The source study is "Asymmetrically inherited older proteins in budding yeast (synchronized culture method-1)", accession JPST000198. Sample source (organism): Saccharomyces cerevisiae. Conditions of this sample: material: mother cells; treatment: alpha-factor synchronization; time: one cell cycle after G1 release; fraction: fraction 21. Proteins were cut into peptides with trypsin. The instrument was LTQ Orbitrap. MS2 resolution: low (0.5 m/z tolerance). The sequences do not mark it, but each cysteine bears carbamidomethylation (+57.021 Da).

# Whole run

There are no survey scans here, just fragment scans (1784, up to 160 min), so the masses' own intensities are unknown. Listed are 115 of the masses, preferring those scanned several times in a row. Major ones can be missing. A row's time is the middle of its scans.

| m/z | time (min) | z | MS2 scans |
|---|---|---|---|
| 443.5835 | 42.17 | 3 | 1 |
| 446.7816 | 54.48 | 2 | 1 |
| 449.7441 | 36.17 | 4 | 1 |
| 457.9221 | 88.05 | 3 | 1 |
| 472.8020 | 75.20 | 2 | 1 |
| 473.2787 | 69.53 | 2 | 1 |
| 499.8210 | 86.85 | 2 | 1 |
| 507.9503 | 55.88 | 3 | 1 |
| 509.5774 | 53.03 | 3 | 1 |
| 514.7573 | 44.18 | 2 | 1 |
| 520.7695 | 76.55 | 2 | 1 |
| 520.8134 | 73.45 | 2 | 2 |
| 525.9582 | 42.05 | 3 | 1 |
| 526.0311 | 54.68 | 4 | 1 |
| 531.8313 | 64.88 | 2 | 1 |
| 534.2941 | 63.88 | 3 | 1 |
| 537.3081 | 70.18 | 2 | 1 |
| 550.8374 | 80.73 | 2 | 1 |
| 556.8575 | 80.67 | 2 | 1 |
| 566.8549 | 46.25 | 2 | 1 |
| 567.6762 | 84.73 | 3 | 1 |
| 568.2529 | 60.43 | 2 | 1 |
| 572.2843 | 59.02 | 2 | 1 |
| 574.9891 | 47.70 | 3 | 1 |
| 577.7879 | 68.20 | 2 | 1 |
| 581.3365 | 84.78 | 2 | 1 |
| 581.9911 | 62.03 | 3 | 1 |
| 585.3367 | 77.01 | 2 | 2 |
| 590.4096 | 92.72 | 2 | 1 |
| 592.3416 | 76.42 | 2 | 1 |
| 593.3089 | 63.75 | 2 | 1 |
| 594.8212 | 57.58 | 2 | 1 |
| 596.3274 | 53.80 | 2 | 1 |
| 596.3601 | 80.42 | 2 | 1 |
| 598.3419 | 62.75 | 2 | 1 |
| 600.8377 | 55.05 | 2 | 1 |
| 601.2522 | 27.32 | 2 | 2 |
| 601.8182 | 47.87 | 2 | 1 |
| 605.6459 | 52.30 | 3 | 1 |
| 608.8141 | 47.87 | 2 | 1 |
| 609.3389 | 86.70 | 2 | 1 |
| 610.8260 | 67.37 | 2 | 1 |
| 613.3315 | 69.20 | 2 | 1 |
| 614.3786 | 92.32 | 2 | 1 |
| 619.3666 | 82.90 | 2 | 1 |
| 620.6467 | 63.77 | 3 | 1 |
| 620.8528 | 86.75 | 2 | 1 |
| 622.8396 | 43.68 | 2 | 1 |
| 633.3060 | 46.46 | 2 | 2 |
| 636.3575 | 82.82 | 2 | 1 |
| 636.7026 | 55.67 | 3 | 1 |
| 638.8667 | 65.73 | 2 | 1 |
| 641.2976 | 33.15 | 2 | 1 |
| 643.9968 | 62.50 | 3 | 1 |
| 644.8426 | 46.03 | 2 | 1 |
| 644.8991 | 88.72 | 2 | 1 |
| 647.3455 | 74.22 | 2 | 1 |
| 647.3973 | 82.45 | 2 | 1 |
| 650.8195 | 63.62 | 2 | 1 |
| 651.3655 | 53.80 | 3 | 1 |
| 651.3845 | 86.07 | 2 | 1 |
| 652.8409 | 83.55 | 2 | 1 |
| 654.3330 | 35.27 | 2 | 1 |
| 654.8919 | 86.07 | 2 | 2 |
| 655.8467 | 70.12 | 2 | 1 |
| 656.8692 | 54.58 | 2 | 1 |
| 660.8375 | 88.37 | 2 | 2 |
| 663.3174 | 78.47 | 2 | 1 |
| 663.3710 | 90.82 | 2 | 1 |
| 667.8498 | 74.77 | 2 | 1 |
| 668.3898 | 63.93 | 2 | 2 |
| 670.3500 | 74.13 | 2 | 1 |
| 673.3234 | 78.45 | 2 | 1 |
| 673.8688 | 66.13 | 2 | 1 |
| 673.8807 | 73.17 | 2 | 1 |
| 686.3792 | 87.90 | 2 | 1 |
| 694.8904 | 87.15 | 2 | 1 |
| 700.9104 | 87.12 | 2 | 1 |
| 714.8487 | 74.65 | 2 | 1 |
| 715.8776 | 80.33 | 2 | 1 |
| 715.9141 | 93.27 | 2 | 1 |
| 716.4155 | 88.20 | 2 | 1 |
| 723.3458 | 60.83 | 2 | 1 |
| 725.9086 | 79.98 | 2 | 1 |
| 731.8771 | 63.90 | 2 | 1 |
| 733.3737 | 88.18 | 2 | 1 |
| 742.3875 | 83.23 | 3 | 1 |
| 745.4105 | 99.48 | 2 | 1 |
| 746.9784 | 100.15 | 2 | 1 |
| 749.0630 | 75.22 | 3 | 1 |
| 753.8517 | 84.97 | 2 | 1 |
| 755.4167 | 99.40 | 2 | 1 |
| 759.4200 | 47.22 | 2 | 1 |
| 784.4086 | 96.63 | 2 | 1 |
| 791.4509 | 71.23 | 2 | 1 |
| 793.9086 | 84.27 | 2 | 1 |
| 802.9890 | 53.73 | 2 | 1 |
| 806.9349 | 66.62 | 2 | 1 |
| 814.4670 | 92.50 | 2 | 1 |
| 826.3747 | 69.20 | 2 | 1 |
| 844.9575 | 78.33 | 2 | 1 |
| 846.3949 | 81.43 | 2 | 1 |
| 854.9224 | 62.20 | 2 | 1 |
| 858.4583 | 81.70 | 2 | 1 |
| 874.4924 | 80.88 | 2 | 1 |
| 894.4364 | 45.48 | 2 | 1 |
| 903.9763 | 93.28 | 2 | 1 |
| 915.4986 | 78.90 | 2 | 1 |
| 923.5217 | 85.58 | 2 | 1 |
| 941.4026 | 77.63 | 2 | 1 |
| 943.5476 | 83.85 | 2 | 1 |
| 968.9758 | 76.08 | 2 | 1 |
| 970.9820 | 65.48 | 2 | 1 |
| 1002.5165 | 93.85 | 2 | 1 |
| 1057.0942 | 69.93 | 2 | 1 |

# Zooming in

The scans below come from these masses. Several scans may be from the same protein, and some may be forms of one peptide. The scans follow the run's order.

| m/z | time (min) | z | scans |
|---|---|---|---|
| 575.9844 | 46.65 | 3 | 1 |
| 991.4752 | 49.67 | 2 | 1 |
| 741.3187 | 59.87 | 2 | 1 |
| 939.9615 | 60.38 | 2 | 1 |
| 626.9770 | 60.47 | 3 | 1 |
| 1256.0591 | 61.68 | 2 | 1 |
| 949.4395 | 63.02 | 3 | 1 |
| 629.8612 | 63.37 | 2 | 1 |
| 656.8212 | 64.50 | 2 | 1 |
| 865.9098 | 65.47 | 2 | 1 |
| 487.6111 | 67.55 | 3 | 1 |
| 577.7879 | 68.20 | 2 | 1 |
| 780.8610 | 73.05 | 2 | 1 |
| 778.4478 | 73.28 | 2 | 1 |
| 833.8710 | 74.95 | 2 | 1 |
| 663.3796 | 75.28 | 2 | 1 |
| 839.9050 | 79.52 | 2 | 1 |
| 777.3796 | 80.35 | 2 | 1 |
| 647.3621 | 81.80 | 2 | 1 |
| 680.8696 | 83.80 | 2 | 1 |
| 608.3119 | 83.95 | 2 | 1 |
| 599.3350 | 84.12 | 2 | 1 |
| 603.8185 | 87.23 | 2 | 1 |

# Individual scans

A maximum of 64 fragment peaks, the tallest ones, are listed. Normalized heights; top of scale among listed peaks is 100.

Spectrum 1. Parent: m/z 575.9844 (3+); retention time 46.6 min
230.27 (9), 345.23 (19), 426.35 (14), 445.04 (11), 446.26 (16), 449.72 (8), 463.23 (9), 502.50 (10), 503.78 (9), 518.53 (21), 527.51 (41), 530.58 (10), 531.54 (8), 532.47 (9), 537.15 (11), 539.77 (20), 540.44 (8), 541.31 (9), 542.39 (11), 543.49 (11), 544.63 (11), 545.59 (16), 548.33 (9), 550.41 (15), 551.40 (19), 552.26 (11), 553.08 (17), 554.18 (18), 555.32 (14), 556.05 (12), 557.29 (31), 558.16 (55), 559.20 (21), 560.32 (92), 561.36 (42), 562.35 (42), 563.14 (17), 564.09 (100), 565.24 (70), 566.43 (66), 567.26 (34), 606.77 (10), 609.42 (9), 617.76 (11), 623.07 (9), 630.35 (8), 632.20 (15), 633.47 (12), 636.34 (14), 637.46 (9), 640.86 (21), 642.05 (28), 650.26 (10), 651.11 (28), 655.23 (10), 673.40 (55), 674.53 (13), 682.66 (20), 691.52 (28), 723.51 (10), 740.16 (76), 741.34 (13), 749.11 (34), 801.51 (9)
Assigned peaks: 345.23 = y3, 446.26 = y4, 560.32 = y5, 673.40 = y6, 801.51 = y7, 445.04 = y8++, 502.50 = y9++, 651.11 = y12++, 749.11 = y14++, 426.35 = b4, 636.34 = b6, 723.51 = b7, 463.23 = b9++, 527.51 = b10++, 640.86 = b12++, 740.16 = b14++, 691.52 = b13++ or y13-H2O++, 561.36 = y5 13C, 674.53 = y6 13C
Interpretation: TKPVPLSDSQINTPTK (prob. 99%)

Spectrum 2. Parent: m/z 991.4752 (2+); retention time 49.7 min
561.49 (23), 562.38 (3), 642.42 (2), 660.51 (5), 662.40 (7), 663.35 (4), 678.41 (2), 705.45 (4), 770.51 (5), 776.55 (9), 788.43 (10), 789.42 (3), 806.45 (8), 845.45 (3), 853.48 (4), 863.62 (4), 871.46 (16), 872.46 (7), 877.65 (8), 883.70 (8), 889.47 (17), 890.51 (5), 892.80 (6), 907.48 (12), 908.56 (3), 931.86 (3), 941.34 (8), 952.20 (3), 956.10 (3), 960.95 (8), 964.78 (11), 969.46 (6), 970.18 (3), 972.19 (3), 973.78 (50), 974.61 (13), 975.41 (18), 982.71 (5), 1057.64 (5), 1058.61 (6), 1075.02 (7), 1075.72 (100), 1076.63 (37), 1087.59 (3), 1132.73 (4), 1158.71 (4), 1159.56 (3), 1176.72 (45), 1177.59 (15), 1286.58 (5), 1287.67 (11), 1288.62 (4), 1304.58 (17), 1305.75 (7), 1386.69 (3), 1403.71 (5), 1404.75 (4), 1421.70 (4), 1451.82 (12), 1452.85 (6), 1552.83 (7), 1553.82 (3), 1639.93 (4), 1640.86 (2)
Assigned peaks: 561.49 = y5, 662.40 = y6, 776.55 = y7, 877.65 = y8, 1075.72 = y10, 1176.72 = y11, 1304.58 = y12, 1451.82 = y13, 1552.83 = y14, 1639.93 = y15, 941.34 = y18++, 678.41 = b7, 806.45 = b8, 907.48 = b9, 1421.70 = b14, 1057.64 = y10-H2O, 1058.61 = y10-NH3, 1158.71 = y11-H2O, 1287.67 = y12-NH3, 660.51 = b7-H2O, 788.43 = b8-H2O, 889.47 = b9-H2O, 1087.59 = b11-H2O, 1403.71 = b14-H2O, 982.71 = prec-H2O++, 562.38 = y5 13C, 663.35 = y6 13C, 908.56 = b9 13C, 1076.63 = y10 13C, 1159.56 = y11-H2O 13C, 1177.59 = y11 13C, 1288.62 = y12-NH3 13C, 1305.75 = y12 13C, 1452.85 = y13 13C, 1553.82 = y14 13C, 1640.86 = y15 13C
Interpretation: TPGSSTFQTPTTNTPTTSR (prob. 99%)

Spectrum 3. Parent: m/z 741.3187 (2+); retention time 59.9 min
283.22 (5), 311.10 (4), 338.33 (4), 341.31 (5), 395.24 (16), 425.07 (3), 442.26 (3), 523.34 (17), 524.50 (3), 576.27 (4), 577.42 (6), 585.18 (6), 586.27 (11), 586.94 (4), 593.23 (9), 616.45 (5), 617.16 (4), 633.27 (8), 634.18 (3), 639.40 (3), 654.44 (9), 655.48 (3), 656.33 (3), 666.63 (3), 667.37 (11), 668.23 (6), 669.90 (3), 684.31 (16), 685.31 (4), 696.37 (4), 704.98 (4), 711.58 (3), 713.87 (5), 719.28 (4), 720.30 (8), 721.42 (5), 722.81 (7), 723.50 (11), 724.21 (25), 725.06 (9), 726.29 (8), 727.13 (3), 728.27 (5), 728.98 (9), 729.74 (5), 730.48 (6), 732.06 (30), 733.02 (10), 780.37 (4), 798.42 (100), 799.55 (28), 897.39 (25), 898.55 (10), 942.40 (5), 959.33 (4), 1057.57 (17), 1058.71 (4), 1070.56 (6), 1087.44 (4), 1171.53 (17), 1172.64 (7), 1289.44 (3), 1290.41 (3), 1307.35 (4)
Assigned peaks: 338.33 = y2, 395.24 = y3, 523.34 = y4, 654.44 = y5, 798.42 = y7, 897.39 = y8, 1057.57 = y9, 1171.53 = y10, 586.27 = y10++, 311.10 = b2, 585.18 = b4, 684.31 = b5, 959.33 = b8, 1087.44 = b9, 780.37 = y7-H2O, 667.37 = b5-NH3, 942.40 = b8-NH3, 283.22 = a2, 732.06 = prec-H2O++, 524.50 = y4 13C, 655.48 = y5 13C, 668.23 = b5-NH3 13C, 685.31 = b5 13C, 799.55 = y7 13C, 898.55 = y8 13C, 1058.71 = y9 13C, 1172.64 = y10 13C
Interpretation: FYNCVGSMQGYR (prob. 99%)

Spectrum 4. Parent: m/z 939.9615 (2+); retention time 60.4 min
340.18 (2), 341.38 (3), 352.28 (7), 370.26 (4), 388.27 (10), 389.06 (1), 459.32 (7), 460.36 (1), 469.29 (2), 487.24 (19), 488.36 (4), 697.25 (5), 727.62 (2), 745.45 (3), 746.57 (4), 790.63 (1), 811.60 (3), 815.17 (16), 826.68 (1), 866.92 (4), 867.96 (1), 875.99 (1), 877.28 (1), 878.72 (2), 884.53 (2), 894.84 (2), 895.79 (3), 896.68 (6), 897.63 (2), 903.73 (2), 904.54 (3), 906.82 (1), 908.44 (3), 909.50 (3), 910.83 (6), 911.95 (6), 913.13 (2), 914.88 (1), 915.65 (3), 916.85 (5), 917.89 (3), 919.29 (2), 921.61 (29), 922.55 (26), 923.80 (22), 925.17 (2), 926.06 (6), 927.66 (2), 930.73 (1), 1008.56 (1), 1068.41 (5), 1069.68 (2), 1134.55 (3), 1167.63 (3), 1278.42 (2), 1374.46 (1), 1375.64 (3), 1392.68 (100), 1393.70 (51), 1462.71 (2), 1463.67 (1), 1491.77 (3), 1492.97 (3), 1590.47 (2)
Assigned peaks: 745.45 = y8, 908.44 = y9, 1068.41 = y10, 1167.63 = y11, 1392.68 = y13, 1491.77 = y14, 746.57 = y14++, 815.17 = y15++, 388.27 = b3, 487.24 = b4, 811.60 = b7, 1134.55 = b9, 1462.71 = b13, 866.92 = b16++, 1375.64 = y13-NH3, 370.26 = b3-H2O, 459.32 = a4, 488.36 = b4 13C, 1393.70 = y13 13C, 1463.67 = b13 13C
Interpretation: YSHVPQVCYGSALQAAK (prob. 99%)

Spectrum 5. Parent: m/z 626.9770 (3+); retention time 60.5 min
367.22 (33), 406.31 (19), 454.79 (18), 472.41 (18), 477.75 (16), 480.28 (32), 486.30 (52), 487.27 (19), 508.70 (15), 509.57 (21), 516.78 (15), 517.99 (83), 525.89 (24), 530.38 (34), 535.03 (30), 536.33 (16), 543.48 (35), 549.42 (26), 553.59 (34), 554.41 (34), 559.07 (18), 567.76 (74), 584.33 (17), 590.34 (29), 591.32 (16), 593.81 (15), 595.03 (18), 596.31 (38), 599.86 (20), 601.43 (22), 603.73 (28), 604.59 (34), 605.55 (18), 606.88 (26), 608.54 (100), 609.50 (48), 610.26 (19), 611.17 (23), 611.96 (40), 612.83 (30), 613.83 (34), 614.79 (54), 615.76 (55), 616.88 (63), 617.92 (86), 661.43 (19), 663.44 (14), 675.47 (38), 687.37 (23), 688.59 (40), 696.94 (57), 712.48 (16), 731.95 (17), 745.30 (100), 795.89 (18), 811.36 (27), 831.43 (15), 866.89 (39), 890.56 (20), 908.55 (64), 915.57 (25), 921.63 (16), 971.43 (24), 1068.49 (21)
Same neutral mass as scan 4, in a different charge state and at about the same time. The peaks in common include that scan's b7, b16++, y8, y9 and y10.
Assigned peaks: 530.38 = y5, 601.43 = y6, 688.59 = y7, 745.30 = y8, 908.55 = y9, 454.79 = y9++, 1068.49 = y10, 535.03 = y10++, 696.94 = y13++, 712.48 = b6, 811.36 = b7, 406.31 = b7++, 971.43 = b8, 486.30 = b8++, 567.76 = b9++, 596.31 = b10++, 675.47 = b12++, 731.95 = b13++, 795.89 = b14++, 831.43 = b15++, 866.89 = b16++, 584.33 = b5 or y11++
Interpretation: YSHVPQVCYGSALQAAK (prob. 99%)

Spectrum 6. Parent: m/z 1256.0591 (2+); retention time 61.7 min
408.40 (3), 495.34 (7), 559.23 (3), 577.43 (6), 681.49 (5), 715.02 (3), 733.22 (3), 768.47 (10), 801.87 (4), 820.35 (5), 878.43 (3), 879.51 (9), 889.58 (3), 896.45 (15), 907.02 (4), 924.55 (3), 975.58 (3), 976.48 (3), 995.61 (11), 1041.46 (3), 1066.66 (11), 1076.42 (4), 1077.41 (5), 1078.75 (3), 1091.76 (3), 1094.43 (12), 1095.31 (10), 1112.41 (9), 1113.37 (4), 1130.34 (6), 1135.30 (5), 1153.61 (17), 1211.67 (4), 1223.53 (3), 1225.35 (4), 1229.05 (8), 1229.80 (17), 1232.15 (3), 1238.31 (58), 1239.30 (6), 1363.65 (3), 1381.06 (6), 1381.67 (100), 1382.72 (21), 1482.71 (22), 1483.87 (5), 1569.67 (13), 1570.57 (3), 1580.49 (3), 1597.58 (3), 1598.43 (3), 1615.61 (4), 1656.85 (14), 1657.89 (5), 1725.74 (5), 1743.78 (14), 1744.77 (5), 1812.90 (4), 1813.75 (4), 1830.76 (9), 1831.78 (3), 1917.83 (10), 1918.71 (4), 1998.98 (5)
Assigned peaks: 408.40 = y4, 495.34 = y5, 896.45 = y9, 995.61 = y10, 1066.66 = y11, 1153.61 = y12, 1381.67 = y14, 1482.71 = y15, 1569.67 = y16, 1656.85 = y17, 1091.76 = y22++, 1130.34 = b11, 1615.61 = b16, 878.43 = y9-H2O, 879.51 = y9-NH3, 1363.65 = y14-H2O, 924.55 = b9-H2O, 1112.41 = b11-H2O, 1597.58 = b16-H2O, 1998.98 = b20-H2O, 768.47 = y8 or b7, 1743.78 = y18 or b17, 1830.76 = b18 or y19, 1917.83 = b19 or y20, 1382.72 = y14 13C, 1483.87 = y15 13C, 1570.57 = y16 13C, 1598.43 = b16-H2O 13C, 1657.89 = y17 13C
Interpretation: QNSYTSSSSSTPMSAVQSSVSSSSK (prob. 99%)

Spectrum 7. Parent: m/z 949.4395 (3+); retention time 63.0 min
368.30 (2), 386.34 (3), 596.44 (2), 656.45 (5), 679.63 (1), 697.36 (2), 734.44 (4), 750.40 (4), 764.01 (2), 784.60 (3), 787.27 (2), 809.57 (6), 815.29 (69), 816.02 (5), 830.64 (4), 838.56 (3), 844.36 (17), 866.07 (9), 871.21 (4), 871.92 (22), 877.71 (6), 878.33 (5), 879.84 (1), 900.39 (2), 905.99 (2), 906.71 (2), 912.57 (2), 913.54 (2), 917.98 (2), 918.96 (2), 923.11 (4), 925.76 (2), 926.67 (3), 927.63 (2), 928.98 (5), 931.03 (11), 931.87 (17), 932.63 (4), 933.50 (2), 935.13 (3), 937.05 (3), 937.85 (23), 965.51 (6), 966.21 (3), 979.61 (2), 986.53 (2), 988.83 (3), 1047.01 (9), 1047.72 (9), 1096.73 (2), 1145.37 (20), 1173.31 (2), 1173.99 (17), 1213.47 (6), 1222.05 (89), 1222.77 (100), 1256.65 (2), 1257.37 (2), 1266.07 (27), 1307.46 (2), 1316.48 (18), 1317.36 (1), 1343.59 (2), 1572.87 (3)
Assigned peaks: 656.45 = y5, 750.40 = y12++, 830.64 = y13++, 937.05 = y15++, 965.51 = y16++, 1047.01 = y17++, 1145.37 = y19++, 1173.99 = y20++, 1222.05 = y21++, 815.29 = y21+++, 1266.07 = y22++, 844.36 = y22+++, 1316.48 = y23++, 931.03 = b17++, 979.61 = b18-H2O++
Interpretation: TNTSPGPVYGNVCRPFLDNTPSHCR (prob. 99%)

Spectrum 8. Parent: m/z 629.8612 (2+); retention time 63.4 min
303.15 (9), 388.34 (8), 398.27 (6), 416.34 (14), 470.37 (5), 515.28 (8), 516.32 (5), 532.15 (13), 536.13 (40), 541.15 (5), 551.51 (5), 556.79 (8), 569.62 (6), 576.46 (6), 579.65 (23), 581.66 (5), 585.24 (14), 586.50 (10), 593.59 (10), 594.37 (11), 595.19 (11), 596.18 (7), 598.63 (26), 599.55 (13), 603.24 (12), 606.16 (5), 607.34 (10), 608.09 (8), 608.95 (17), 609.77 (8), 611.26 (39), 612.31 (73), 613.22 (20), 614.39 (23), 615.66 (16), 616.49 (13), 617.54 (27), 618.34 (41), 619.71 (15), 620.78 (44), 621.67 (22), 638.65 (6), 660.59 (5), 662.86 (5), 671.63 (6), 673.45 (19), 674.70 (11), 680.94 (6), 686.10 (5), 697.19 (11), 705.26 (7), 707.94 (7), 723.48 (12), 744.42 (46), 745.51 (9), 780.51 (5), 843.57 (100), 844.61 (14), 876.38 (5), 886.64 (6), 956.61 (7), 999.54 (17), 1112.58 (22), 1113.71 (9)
Assigned peaks: 673.45 = y5, 744.42 = y6, 843.57 = y7, 956.61 = y8, 536.13 = y9++, 303.15 = b3, 416.34 = b4, 515.28 = b5, 723.48 = b7, 999.54 = b9, 1112.58 = b10, 556.79 = b10++, 398.27 = b4-H2O, 620.78 = prec-H2O++, 745.51 = y6 13C, 844.61 = y7 13C, 1113.71 = b10 13C
Interpretation: TSNIVAHYLIK (prob. 99%)

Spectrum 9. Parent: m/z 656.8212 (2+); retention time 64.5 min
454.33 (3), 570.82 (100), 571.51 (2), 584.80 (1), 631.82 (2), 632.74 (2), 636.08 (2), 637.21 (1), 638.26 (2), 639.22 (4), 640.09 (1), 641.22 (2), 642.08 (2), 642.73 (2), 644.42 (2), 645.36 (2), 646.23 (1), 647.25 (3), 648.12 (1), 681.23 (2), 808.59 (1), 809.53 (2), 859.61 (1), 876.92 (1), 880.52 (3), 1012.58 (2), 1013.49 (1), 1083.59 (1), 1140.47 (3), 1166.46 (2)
Assigned peaks: 454.33 = y3, 809.53 = y6, 880.52 = y7, 1140.47 = y9, 570.82 = y9++
Interpretation: TAPYAQNIFCK (prob. 99%)

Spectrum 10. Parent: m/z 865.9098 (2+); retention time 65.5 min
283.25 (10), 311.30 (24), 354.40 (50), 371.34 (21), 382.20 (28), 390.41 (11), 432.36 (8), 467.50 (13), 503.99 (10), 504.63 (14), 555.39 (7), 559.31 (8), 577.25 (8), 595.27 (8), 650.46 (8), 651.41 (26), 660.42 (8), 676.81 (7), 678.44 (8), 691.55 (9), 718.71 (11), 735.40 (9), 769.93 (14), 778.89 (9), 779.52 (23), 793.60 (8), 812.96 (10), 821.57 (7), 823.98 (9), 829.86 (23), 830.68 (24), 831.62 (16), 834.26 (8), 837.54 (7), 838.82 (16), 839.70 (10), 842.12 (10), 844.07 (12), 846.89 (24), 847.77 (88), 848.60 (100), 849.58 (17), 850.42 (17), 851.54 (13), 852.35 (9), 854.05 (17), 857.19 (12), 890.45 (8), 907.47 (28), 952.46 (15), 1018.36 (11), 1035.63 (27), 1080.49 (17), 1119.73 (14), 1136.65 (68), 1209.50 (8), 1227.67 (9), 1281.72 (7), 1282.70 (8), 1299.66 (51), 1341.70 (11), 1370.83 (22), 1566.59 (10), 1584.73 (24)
Assigned peaks: 390.41 = y3, 651.41 = y5, 779.52 = y6, 907.47 = y7, 1035.63 = y8, 1136.65 = y9, 1299.66 = y10, 650.46 = y10++, 1370.83 = y11, 735.40 = y12++, 778.89 = y13++, 432.36 = b5, 595.27 = b6, 952.46 = b9, 1080.49 = b10, 1227.67 = b11, 1341.70 = b12, 1584.73 = b14, 890.45 = y7-NH3, 1281.72 = y10-H2O, 1282.70 = y10-NH3, 676.81 = y11-H2O++, 577.25 = b6-H2O, 678.44 = b7-H2O, 1209.50 = b11-H2O, 857.19 = prec-H2O++
Interpretation: SSSVAYTQQQFNGWK (prob. 99%)

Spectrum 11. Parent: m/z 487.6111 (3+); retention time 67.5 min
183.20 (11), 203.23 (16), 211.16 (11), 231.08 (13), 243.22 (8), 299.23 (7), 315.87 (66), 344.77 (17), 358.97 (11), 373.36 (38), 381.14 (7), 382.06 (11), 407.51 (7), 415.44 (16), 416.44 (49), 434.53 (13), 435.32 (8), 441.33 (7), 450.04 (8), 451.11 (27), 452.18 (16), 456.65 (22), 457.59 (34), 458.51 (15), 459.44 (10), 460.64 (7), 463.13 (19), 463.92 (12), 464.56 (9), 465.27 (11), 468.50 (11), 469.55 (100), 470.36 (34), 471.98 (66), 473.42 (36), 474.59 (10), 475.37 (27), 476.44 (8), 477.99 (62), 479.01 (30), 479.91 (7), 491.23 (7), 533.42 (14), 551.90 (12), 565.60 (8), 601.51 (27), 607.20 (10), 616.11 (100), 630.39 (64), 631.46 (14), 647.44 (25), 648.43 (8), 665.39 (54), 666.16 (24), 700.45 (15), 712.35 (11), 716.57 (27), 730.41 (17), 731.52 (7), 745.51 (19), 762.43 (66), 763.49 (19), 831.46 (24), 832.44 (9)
Assigned peaks: 434.53 = y4, 533.42 = y5, 630.39 = y6, 315.87 = y6++, 745.51 = y7, 373.36 = y7++, 551.90 = y10++, 616.11 = y11++, 665.39 = y12++, 231.08 = b2, 716.57 = b6, 358.97 = b6++, 831.46 = b7, 416.44 = b7++, 407.51 = b7-H2O++, 203.23 = a2, 631.46 = y6 13C, 832.44 = b7 13C
Interpretation: MVKPFLDPVTVSK (prob. 99%)

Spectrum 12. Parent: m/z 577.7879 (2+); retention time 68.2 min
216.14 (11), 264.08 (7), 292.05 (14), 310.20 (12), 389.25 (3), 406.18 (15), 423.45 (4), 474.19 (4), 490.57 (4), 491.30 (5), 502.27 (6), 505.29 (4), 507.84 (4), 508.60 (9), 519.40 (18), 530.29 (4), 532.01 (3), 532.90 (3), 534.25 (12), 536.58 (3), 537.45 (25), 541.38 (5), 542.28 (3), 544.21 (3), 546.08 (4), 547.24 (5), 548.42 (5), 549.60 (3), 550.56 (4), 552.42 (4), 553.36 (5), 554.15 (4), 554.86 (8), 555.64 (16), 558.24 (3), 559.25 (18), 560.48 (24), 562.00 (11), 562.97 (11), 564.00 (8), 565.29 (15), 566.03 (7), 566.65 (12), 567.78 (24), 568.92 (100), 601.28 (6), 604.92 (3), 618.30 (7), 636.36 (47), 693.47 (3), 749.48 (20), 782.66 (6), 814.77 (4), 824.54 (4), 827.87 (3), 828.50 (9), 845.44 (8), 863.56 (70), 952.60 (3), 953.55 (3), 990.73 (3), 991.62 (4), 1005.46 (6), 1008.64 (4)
Assigned peaks: 310.20 = y2, 537.45 = y4, 636.36 = y5, 749.48 = y6, 863.56 = y7, 292.05 = b2, 406.18 = b3, 618.30 = b5, 845.44 = b7, 1008.64 = b8, 389.25 = b3-NH3, 502.27 = b4-NH3, 601.28 = b5-NH3, 828.50 = b7-NH3, 264.08 = a2, 568.92 = prec-H2O++
Interpretation: CMNIVNIYK (prob. 99%)

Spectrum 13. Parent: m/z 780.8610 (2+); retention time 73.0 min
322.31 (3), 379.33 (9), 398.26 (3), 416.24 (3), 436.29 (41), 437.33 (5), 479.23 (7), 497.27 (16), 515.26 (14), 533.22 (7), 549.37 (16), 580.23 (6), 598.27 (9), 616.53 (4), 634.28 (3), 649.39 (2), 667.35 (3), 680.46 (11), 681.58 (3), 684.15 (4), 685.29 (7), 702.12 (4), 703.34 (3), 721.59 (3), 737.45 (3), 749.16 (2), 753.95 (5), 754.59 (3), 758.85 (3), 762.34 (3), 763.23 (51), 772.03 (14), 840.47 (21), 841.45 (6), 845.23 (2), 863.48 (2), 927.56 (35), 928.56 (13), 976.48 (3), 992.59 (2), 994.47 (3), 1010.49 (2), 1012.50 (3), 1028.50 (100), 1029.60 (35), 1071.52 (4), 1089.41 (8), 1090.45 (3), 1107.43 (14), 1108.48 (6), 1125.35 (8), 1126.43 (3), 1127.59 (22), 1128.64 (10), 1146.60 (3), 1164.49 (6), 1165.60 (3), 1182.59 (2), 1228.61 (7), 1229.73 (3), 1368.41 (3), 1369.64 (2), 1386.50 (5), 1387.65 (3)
Assigned peaks: 322.31 = y2, 379.33 = y3, 436.29 = y4, 549.37 = y5, 680.46 = y6, 840.47 = y7, 927.56 = y8, 1028.50 = y9, 1127.59 = y10, 1228.61 = y11, 533.22 = b6, 634.28 = b7, 1012.50 = b10, 1182.59 = b12, 1010.49 = y9-H2O, 416.24 = b5-H2O, 515.26 = b6-H2O, 863.48 = b9-H2O, 994.47 = b10-H2O, 1107.43 = b11-H2O, 1164.49 = b12-H2O, 772.03 = prec-H2O++, 437.33 = y4 13C, 681.58 = y6 13C, 841.45 = y7 13C, 928.56 = y8 13C, 1029.60 = y9 13C, 1108.48 = b11-H2O 13C, 1128.64 = y10 13C, 1165.60 = b12-H2O 13C, 1229.73 = y11 13C
Interpretation: TGSSTVTSCMLGGFR (prob. 99%)

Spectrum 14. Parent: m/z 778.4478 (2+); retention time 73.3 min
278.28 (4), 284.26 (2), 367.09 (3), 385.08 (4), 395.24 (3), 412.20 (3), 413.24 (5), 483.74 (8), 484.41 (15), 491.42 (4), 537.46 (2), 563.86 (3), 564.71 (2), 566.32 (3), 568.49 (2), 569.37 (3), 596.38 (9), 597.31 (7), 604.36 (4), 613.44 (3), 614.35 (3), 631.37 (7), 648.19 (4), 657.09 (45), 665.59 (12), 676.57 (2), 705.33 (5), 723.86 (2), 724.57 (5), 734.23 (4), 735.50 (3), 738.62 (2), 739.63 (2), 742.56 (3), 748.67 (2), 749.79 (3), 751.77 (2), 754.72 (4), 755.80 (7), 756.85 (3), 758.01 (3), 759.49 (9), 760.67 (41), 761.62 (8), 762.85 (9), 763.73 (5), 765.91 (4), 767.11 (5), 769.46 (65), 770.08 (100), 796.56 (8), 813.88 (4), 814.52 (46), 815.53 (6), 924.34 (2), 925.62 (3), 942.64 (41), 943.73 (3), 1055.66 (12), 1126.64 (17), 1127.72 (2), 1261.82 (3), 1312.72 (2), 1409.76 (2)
Assigned peaks: 278.28 = y2, 491.42 = y4, 604.36 = y5, 814.52 = y7, 942.64 = y8, 1055.66 = y9, 1126.64 = y10, 563.86 = y10++, 613.44 = y11++, 1312.72 = y12, 657.09 = y12++, 614.35 = b6, 742.56 = b7, 796.56 = y7-H2O, 925.62 = y8-NH3, 412.20 = b4-H2O, 413.24 = b4-NH3, 484.41 = b5-NH3, 596.38 = b6-H2O, 1261.82 = b12-NH3, 769.46 = prec-H2O++, 815.53 = y7 13C, 943.73 = y8 13C, 1127.72 = y10 13C
Interpretation: QDSVAIKPIINVMK (prob. 99%)

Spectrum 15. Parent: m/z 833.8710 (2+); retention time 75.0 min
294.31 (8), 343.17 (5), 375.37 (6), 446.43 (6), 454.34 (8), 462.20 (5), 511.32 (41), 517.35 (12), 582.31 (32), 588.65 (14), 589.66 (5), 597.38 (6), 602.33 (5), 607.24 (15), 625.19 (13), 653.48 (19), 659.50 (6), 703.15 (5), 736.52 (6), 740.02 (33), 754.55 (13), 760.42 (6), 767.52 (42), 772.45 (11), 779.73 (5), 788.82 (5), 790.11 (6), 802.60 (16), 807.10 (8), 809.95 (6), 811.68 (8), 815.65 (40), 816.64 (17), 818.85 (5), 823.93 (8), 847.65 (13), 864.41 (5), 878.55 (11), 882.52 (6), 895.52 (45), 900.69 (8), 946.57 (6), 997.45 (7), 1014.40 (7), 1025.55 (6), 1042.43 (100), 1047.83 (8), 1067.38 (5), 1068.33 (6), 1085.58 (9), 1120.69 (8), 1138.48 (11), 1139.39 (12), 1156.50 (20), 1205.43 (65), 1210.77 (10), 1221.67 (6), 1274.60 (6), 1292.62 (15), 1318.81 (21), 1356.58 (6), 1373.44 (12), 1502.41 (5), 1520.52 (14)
Assigned peaks: 294.31 = y2, 454.34 = y3, 511.32 = y4, 582.31 = y5, 653.48 = y6, 767.52 = y7, 895.52 = y8, 1042.43 = y9, 1205.43 = y10, 1318.81 = y11, 740.02 = y12++, 462.20 = b4, 625.19 = b5, 772.45 = b6, 1014.40 = b8, 1085.58 = b9, 1156.50 = b10, 1373.44 = b12, 1520.52 = b13, 878.55 = y8-NH3, 1025.55 = y9-NH3, 607.24 = b5-H2O, 754.55 = b6-H2O, 882.52 = b7-H2O, 997.45 = b8-NH3, 1067.38 = b9-H2O, 1068.33 = b9-NH3, 1138.48 = b10-H2O, 1139.39 = b10-NH3, 1356.58 = b12-NH3, 597.38 = a5
Interpretation: TSCLYFQNAAGCFK (prob. 99%)

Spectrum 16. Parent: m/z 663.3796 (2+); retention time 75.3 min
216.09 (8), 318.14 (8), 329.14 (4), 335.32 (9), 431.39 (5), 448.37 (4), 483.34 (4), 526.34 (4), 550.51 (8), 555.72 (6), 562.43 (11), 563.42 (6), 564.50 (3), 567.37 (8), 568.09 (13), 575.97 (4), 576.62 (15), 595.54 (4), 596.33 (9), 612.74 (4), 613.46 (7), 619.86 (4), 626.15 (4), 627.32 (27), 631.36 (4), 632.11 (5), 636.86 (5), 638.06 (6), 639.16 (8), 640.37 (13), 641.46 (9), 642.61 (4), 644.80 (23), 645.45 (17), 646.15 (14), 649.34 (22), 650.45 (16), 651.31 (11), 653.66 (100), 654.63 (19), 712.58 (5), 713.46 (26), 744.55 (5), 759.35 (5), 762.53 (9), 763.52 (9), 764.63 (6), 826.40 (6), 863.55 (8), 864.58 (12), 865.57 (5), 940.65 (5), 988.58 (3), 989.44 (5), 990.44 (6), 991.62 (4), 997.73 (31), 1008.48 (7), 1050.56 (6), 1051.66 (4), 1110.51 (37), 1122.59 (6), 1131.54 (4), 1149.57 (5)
Assigned peaks: 550.51 = y5, 713.46 = y6, 826.40 = y7, 940.65 = y8, 997.73 = y9, 1110.51 = y10, 619.86 = y11++, 216.09 = b2, 329.14 = b3, 613.46 = b6, 483.34 = b5-NH3, 596.33 = b6-NH3, 759.35 = b7-NH3
Interpretation: SQIGNIYLLNGK[+6.0201] (prob. 99%)

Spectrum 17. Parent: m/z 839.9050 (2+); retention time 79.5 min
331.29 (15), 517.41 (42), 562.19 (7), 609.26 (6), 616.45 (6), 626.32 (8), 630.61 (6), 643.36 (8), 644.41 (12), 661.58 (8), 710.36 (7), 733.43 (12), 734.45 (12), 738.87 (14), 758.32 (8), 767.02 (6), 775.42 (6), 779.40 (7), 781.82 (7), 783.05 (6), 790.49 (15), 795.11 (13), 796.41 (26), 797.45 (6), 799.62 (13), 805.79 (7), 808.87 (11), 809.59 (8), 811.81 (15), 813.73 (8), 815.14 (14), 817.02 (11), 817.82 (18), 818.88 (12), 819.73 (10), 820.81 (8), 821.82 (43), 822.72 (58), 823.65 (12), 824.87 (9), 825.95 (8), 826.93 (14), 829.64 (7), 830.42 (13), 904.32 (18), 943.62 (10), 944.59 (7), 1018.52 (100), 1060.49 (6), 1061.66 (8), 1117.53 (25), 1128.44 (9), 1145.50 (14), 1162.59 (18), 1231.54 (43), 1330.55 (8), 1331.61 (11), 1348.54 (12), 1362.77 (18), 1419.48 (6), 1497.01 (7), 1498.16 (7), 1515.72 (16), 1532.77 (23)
Assigned peaks: 331.29 = y3, 517.41 = y4, 630.61 = y5, 790.49 = y6, 1018.52 = y8, 1117.53 = y9, 1231.54 = y10, 616.45 = y10++, 1362.77 = y11, 738.87 = y12++, 562.19 = b5, 775.42 = b7, 1162.59 = b10, 1348.54 = b11, 1532.77 = b13, 643.36 = b6-H2O, 644.41 = b6-NH3, 758.32 = b7-NH3, 1145.50 = b10-NH3, 1330.55 = b11-H2O, 1331.61 = b11-NH3, 1515.72 = b13-NH3
Interpretation: TTNMNVNNCIWALK (prob. 99%)

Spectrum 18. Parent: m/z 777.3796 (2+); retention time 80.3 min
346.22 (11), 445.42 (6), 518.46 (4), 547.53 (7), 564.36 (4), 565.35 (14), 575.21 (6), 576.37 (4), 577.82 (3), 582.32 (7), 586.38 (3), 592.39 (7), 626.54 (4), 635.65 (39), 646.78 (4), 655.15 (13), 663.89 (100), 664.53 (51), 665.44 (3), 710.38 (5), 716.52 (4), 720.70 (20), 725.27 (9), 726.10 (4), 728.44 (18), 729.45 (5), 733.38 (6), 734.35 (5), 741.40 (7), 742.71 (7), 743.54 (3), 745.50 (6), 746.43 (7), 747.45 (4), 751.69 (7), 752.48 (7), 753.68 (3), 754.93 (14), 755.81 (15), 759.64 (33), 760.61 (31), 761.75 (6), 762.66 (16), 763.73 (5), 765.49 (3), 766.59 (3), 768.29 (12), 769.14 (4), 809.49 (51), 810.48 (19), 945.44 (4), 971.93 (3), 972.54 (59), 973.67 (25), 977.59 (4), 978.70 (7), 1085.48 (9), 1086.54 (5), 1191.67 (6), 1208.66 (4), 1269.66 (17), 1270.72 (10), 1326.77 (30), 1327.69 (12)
Assigned peaks: 346.22 = y3, 445.42 = y4, 592.39 = y5, 752.48 = y6, 809.49 = y7, 972.54 = y8, 1085.48 = y9, 1269.66 = y11, 635.65 = y11++, 1326.77 = y12, 663.89 = y12++, 720.70 = y13++, 582.32 = b6, 745.50 = b7, 1208.66 = b11, 564.36 = b6-H2O, 565.35 = b6-NH3, 728.44 = b7-NH3, 945.44 = b9-NH3, 1191.67 = b11-NH3, 768.29 = prec-H2O++, 729.45 = b7-NH3 13C, 810.48 = y7 13C, 973.67 = y8 13C, 1086.54 = y9 13C, 1270.72 = y11 13C, 1327.69 = y12 13C
Interpretation: NIGPSLYGCFVNGR (prob. 99%)

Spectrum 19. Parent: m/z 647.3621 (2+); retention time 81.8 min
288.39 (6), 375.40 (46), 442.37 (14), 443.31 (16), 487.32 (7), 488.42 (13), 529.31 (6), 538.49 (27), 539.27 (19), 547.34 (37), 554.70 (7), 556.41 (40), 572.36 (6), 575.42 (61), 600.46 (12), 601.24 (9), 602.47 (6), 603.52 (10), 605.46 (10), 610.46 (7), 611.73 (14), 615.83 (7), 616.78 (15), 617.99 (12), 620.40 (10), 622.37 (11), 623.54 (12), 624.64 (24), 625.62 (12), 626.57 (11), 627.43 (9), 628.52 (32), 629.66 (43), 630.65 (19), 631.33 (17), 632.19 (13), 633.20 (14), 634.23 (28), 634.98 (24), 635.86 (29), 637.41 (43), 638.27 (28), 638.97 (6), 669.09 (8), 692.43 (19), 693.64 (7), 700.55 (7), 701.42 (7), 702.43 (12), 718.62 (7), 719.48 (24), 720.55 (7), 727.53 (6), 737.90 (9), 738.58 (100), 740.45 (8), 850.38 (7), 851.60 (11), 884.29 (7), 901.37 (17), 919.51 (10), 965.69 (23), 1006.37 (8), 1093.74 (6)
Assigned peaks: 375.40 = y3, 488.42 = y4, 575.42 = y5, 738.58 = y6, 851.60 = y7, 965.69 = y8, 1093.74 = y9, 547.34 = y9++, 443.31 = b4, 556.41 = b5, 719.48 = b6, 919.51 = b8, 702.43 = b6-NH3, 538.49 = b5-H2O or y9-H2O++
Interpretation: SLQNLYSISLR (prob. 99%)

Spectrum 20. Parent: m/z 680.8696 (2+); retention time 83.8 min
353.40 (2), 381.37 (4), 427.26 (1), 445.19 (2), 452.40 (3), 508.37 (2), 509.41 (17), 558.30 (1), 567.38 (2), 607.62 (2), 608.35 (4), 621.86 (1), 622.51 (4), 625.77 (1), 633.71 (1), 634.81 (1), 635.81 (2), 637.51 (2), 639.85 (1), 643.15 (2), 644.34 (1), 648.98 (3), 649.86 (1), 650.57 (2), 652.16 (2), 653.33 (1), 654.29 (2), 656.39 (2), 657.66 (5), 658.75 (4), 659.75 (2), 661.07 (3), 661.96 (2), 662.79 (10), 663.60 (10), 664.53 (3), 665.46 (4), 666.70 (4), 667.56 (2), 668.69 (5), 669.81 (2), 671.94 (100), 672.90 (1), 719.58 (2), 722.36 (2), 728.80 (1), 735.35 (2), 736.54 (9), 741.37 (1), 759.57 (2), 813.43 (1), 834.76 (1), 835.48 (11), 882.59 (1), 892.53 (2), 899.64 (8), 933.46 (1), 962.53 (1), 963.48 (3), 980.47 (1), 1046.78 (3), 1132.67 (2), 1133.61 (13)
Assigned peaks: 381.37 = y3, 452.40 = y4, 509.41 = y5, 622.51 = y6, 736.54 = y7, 899.64 = y8, 1046.78 = y9, 1133.61 = y10, 445.19 = b4-NH3, 608.35 = b5-NH3, 722.36 = b6-NH3, 835.48 = b7-NH3, 963.48 = b9-NH3, 671.94 = prec-H2O++
Interpretation: QVSFYNIGASLR[+6.0201] (prob. 99%)

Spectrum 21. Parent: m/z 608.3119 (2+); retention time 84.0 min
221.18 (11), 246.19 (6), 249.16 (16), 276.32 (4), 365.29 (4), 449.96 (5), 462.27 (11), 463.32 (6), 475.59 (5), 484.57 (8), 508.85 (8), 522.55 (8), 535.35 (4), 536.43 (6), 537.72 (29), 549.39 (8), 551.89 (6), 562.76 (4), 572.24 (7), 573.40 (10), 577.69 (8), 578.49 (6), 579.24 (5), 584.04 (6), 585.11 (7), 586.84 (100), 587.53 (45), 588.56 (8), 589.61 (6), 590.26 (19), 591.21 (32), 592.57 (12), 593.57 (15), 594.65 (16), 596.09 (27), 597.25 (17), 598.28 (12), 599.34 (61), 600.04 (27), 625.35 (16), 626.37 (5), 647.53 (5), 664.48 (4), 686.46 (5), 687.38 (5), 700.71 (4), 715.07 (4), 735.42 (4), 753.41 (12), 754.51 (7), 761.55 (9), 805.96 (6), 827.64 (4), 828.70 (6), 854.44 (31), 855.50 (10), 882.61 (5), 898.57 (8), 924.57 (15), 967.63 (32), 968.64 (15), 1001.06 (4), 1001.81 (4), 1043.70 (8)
Assigned peaks: 276.32 = y2, 462.27 = y3, 625.35 = y4, 753.41 = y5, 854.44 = y6, 967.63 = y7, 484.57 = y7++, 249.16 = b2, 463.32 = b4, 591.21 = b5, 735.42 = y5-H2O, 573.40 = b5-H2O, 221.18 = a2, 599.34 = prec-H2O++, 626.37 = y4 13C, 855.50 = y6 13C, 968.64 = y7 13C
Interpretation: TFLTQYWTR (prob. 99%)

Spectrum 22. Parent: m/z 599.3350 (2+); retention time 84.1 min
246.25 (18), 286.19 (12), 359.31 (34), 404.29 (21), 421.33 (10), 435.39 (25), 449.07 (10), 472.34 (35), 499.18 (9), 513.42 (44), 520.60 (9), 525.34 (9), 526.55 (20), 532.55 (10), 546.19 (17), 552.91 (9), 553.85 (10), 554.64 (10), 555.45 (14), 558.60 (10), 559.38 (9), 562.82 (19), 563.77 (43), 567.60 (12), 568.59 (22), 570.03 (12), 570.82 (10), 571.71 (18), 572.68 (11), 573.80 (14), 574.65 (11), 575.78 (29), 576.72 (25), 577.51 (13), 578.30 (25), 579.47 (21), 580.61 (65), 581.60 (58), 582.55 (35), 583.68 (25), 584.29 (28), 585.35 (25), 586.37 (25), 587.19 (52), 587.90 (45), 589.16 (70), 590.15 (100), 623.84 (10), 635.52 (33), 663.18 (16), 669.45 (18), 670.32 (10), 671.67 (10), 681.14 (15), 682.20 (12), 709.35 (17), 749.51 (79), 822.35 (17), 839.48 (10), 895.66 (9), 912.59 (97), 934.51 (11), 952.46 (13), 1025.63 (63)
Assigned peaks: 246.25 = y2, 359.31 = y3, 472.34 = y4, 635.52 = y5, 749.51 = y6, 912.59 = y7, 1025.63 = y8, 513.42 = y8++, 286.19 = b3, 839.48 = b7, 709.35 = b6-NH3, 934.51 = b8-H2O, 421.33 = a4, 590.15 = prec-H2O++
Interpretation: TALYNYLLAR (prob. 99%)

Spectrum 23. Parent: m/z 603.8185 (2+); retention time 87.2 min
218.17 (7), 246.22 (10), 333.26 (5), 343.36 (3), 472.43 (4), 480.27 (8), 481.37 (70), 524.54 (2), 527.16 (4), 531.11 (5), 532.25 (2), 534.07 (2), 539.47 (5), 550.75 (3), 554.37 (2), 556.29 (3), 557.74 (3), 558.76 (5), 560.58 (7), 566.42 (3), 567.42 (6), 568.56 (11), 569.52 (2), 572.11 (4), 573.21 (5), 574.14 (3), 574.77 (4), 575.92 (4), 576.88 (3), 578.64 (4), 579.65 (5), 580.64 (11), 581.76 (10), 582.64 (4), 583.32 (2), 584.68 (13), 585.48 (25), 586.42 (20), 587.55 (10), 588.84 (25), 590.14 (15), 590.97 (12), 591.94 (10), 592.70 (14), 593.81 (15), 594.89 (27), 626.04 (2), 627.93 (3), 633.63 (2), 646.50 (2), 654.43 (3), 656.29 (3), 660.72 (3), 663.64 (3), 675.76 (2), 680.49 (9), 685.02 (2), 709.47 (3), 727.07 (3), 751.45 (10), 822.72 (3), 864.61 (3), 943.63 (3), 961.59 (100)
Assigned peaks: 333.26 = y3, 480.27 = y4, 680.49 = y6, 751.45 = y7, 864.61 = y8, 961.59 = y9, 481.37 = y9++, 246.22 = b2, 343.36 = b3, 943.63 = y9-H2O, 709.47 = b7-H2O, 218.17 = a2, 594.89 = prec-H2O++
Interpretation: NMPIASIFGTR (prob. 99%)

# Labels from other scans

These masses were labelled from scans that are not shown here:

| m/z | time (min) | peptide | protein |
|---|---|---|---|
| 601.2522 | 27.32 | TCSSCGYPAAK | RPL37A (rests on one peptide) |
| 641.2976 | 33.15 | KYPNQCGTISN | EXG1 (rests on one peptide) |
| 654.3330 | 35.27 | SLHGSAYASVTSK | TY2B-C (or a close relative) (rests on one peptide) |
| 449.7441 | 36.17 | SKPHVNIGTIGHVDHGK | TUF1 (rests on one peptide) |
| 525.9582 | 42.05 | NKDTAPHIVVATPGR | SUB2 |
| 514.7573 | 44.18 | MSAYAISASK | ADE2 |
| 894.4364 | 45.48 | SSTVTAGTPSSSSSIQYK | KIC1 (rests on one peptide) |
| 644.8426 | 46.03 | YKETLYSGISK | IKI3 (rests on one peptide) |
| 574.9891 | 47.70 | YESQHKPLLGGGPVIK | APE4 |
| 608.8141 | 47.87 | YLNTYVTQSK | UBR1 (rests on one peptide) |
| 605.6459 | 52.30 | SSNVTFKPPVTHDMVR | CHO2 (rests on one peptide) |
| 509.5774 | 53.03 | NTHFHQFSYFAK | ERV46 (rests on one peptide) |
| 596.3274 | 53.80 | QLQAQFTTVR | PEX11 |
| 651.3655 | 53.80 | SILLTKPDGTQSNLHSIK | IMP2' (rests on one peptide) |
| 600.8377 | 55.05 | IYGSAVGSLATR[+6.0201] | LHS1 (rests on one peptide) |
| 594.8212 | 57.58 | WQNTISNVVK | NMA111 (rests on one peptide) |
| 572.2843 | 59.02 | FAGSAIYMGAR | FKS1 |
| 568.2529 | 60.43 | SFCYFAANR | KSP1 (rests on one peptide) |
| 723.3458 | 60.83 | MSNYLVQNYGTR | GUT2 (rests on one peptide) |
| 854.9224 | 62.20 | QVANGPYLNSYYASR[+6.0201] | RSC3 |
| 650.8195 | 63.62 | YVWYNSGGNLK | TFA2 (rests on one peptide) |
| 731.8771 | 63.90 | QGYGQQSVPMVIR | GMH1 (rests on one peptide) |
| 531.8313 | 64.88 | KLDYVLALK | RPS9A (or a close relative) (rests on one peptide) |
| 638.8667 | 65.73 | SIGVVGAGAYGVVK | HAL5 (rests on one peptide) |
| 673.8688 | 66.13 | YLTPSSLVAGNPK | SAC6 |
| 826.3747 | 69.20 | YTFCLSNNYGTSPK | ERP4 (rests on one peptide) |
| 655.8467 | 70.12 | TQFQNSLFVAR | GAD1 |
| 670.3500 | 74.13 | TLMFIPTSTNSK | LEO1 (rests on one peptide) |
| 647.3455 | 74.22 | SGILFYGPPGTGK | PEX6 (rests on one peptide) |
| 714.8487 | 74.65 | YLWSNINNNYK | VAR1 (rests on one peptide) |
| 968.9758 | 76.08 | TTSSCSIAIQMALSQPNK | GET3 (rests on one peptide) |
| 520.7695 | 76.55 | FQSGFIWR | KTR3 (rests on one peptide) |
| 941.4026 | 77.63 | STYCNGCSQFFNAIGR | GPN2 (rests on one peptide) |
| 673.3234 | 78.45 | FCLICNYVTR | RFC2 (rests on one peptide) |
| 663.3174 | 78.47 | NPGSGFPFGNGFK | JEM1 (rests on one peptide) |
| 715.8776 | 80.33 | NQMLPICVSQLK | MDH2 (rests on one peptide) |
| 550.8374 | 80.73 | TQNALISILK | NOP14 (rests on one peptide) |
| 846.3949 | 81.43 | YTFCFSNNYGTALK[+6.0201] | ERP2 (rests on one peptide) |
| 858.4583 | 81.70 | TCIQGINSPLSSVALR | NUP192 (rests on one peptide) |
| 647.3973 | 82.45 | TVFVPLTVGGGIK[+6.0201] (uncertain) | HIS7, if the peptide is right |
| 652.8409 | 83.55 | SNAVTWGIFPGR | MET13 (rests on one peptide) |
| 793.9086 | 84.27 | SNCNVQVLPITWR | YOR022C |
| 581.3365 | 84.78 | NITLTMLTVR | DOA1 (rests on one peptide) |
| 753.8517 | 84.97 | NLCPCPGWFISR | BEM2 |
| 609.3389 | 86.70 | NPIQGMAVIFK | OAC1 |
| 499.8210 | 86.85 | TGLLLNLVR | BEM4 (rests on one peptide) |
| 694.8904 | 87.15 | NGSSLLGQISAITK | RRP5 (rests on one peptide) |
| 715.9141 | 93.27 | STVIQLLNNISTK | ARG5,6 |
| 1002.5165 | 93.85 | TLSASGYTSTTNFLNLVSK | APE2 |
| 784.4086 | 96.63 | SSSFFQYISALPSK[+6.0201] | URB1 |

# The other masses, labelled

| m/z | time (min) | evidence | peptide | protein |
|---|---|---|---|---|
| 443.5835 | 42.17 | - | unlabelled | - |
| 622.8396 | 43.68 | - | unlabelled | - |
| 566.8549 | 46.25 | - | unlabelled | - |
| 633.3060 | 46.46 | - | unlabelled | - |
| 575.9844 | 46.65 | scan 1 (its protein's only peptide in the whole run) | TKPVPLSDSQINTPTK | UBA2 (rests on one peptide) |
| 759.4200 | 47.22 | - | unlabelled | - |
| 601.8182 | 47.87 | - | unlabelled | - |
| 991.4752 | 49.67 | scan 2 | TPGSSTFQTPTTNTPTTSR | POL12 |
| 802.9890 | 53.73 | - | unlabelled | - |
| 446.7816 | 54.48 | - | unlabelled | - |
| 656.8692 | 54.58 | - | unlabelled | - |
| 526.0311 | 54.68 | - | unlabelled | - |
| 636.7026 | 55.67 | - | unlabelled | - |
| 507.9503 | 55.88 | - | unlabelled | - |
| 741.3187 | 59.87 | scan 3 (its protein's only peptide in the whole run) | FYNCVGSMQGYR | PTC4 (rests on one peptide) |
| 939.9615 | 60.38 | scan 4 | YSHVPQVCYGSALQAAK | SFB3 |
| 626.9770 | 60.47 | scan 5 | YSHVPQVCYGSALQAAK | SFB3 |
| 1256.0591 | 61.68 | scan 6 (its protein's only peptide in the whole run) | QNSYTSSSSSTPMSAVQSSVSSSSK | TRS120 (rests on one peptide) |
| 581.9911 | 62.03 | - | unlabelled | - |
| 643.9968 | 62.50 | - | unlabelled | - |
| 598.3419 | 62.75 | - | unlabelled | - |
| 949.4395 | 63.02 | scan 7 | TNTSPGPVYGNVCRPFLDNTPSHCR | ALO1 |
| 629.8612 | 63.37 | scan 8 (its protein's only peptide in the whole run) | TSNIVAHYLIK | LYS2 (rests on one peptide) |
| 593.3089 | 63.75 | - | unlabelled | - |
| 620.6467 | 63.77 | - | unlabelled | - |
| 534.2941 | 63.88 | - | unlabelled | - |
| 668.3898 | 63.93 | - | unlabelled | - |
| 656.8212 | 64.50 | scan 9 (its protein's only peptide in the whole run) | TAPYAQNIFCK | YOR238W (rests on one peptide) |
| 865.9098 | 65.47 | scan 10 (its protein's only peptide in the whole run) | SSSVAYTQQQFNGWK | SPO14 (rests on one peptide) |
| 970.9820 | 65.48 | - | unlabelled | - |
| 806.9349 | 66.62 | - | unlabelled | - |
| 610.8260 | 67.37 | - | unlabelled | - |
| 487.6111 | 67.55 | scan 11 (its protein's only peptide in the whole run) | MVKPFLDPVTVSK | YKL091C (rests on one peptide) |
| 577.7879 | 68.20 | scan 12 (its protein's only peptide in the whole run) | CMNIVNIYK | CPA2 (rests on one peptide) |
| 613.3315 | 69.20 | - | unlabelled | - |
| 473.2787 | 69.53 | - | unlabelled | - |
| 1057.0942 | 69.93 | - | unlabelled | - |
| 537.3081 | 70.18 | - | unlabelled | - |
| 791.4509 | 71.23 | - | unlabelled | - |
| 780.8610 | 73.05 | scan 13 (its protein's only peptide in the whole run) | TGSSTVTSCMLGGFR | FOL2 (rests on one peptide) |
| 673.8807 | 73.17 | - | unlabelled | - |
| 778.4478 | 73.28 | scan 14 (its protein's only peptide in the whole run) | QDSVAIKPIINVMK | ROK1 (rests on one peptide) |
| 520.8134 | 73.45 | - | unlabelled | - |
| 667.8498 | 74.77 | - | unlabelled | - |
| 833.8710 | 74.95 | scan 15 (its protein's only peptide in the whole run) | TSCLYFQNAAGCFK | RIM20 (rests on one peptide) |
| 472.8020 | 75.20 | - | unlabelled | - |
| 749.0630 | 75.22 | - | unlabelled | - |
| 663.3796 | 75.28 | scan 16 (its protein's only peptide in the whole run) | SQIGNIYLLNGK[+6.0201] | TY1B-BR (or a close relative) (rests on one peptide) |
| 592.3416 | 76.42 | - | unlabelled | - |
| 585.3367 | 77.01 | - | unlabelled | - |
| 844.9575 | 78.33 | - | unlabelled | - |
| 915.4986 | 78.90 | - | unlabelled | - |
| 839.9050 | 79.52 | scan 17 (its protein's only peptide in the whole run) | TTNMNVNNCIWALK | RGR1 (rests on one peptide) |
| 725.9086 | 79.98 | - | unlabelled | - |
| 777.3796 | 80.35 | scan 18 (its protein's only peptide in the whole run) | NIGPSLYGCFVNGR | CKI1 (rests on one peptide) |
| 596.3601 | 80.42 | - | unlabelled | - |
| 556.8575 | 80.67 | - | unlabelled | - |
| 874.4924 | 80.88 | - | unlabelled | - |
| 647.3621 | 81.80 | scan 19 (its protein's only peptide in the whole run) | SLQNLYSISLR | GID8 (rests on one peptide) |
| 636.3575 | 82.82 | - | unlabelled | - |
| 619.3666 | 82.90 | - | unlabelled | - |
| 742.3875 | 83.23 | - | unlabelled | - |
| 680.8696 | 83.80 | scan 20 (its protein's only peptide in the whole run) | QVSFYNIGASLR[+6.0201] | CUZ1 (rests on one peptide) |
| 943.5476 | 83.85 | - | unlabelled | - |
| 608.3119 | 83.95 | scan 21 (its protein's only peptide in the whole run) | TFLTQYWTR | CDC25 (rests on one peptide) |
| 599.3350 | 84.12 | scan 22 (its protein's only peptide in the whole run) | TALYNYLLAR | MSE1 (rests on one peptide) |
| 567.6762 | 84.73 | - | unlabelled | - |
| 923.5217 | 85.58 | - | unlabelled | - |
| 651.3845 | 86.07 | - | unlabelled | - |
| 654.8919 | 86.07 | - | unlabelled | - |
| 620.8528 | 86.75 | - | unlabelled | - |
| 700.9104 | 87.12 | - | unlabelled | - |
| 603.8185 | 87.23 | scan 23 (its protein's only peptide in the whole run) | NMPIASIFGTR | YOR385W (rests on one peptide) |
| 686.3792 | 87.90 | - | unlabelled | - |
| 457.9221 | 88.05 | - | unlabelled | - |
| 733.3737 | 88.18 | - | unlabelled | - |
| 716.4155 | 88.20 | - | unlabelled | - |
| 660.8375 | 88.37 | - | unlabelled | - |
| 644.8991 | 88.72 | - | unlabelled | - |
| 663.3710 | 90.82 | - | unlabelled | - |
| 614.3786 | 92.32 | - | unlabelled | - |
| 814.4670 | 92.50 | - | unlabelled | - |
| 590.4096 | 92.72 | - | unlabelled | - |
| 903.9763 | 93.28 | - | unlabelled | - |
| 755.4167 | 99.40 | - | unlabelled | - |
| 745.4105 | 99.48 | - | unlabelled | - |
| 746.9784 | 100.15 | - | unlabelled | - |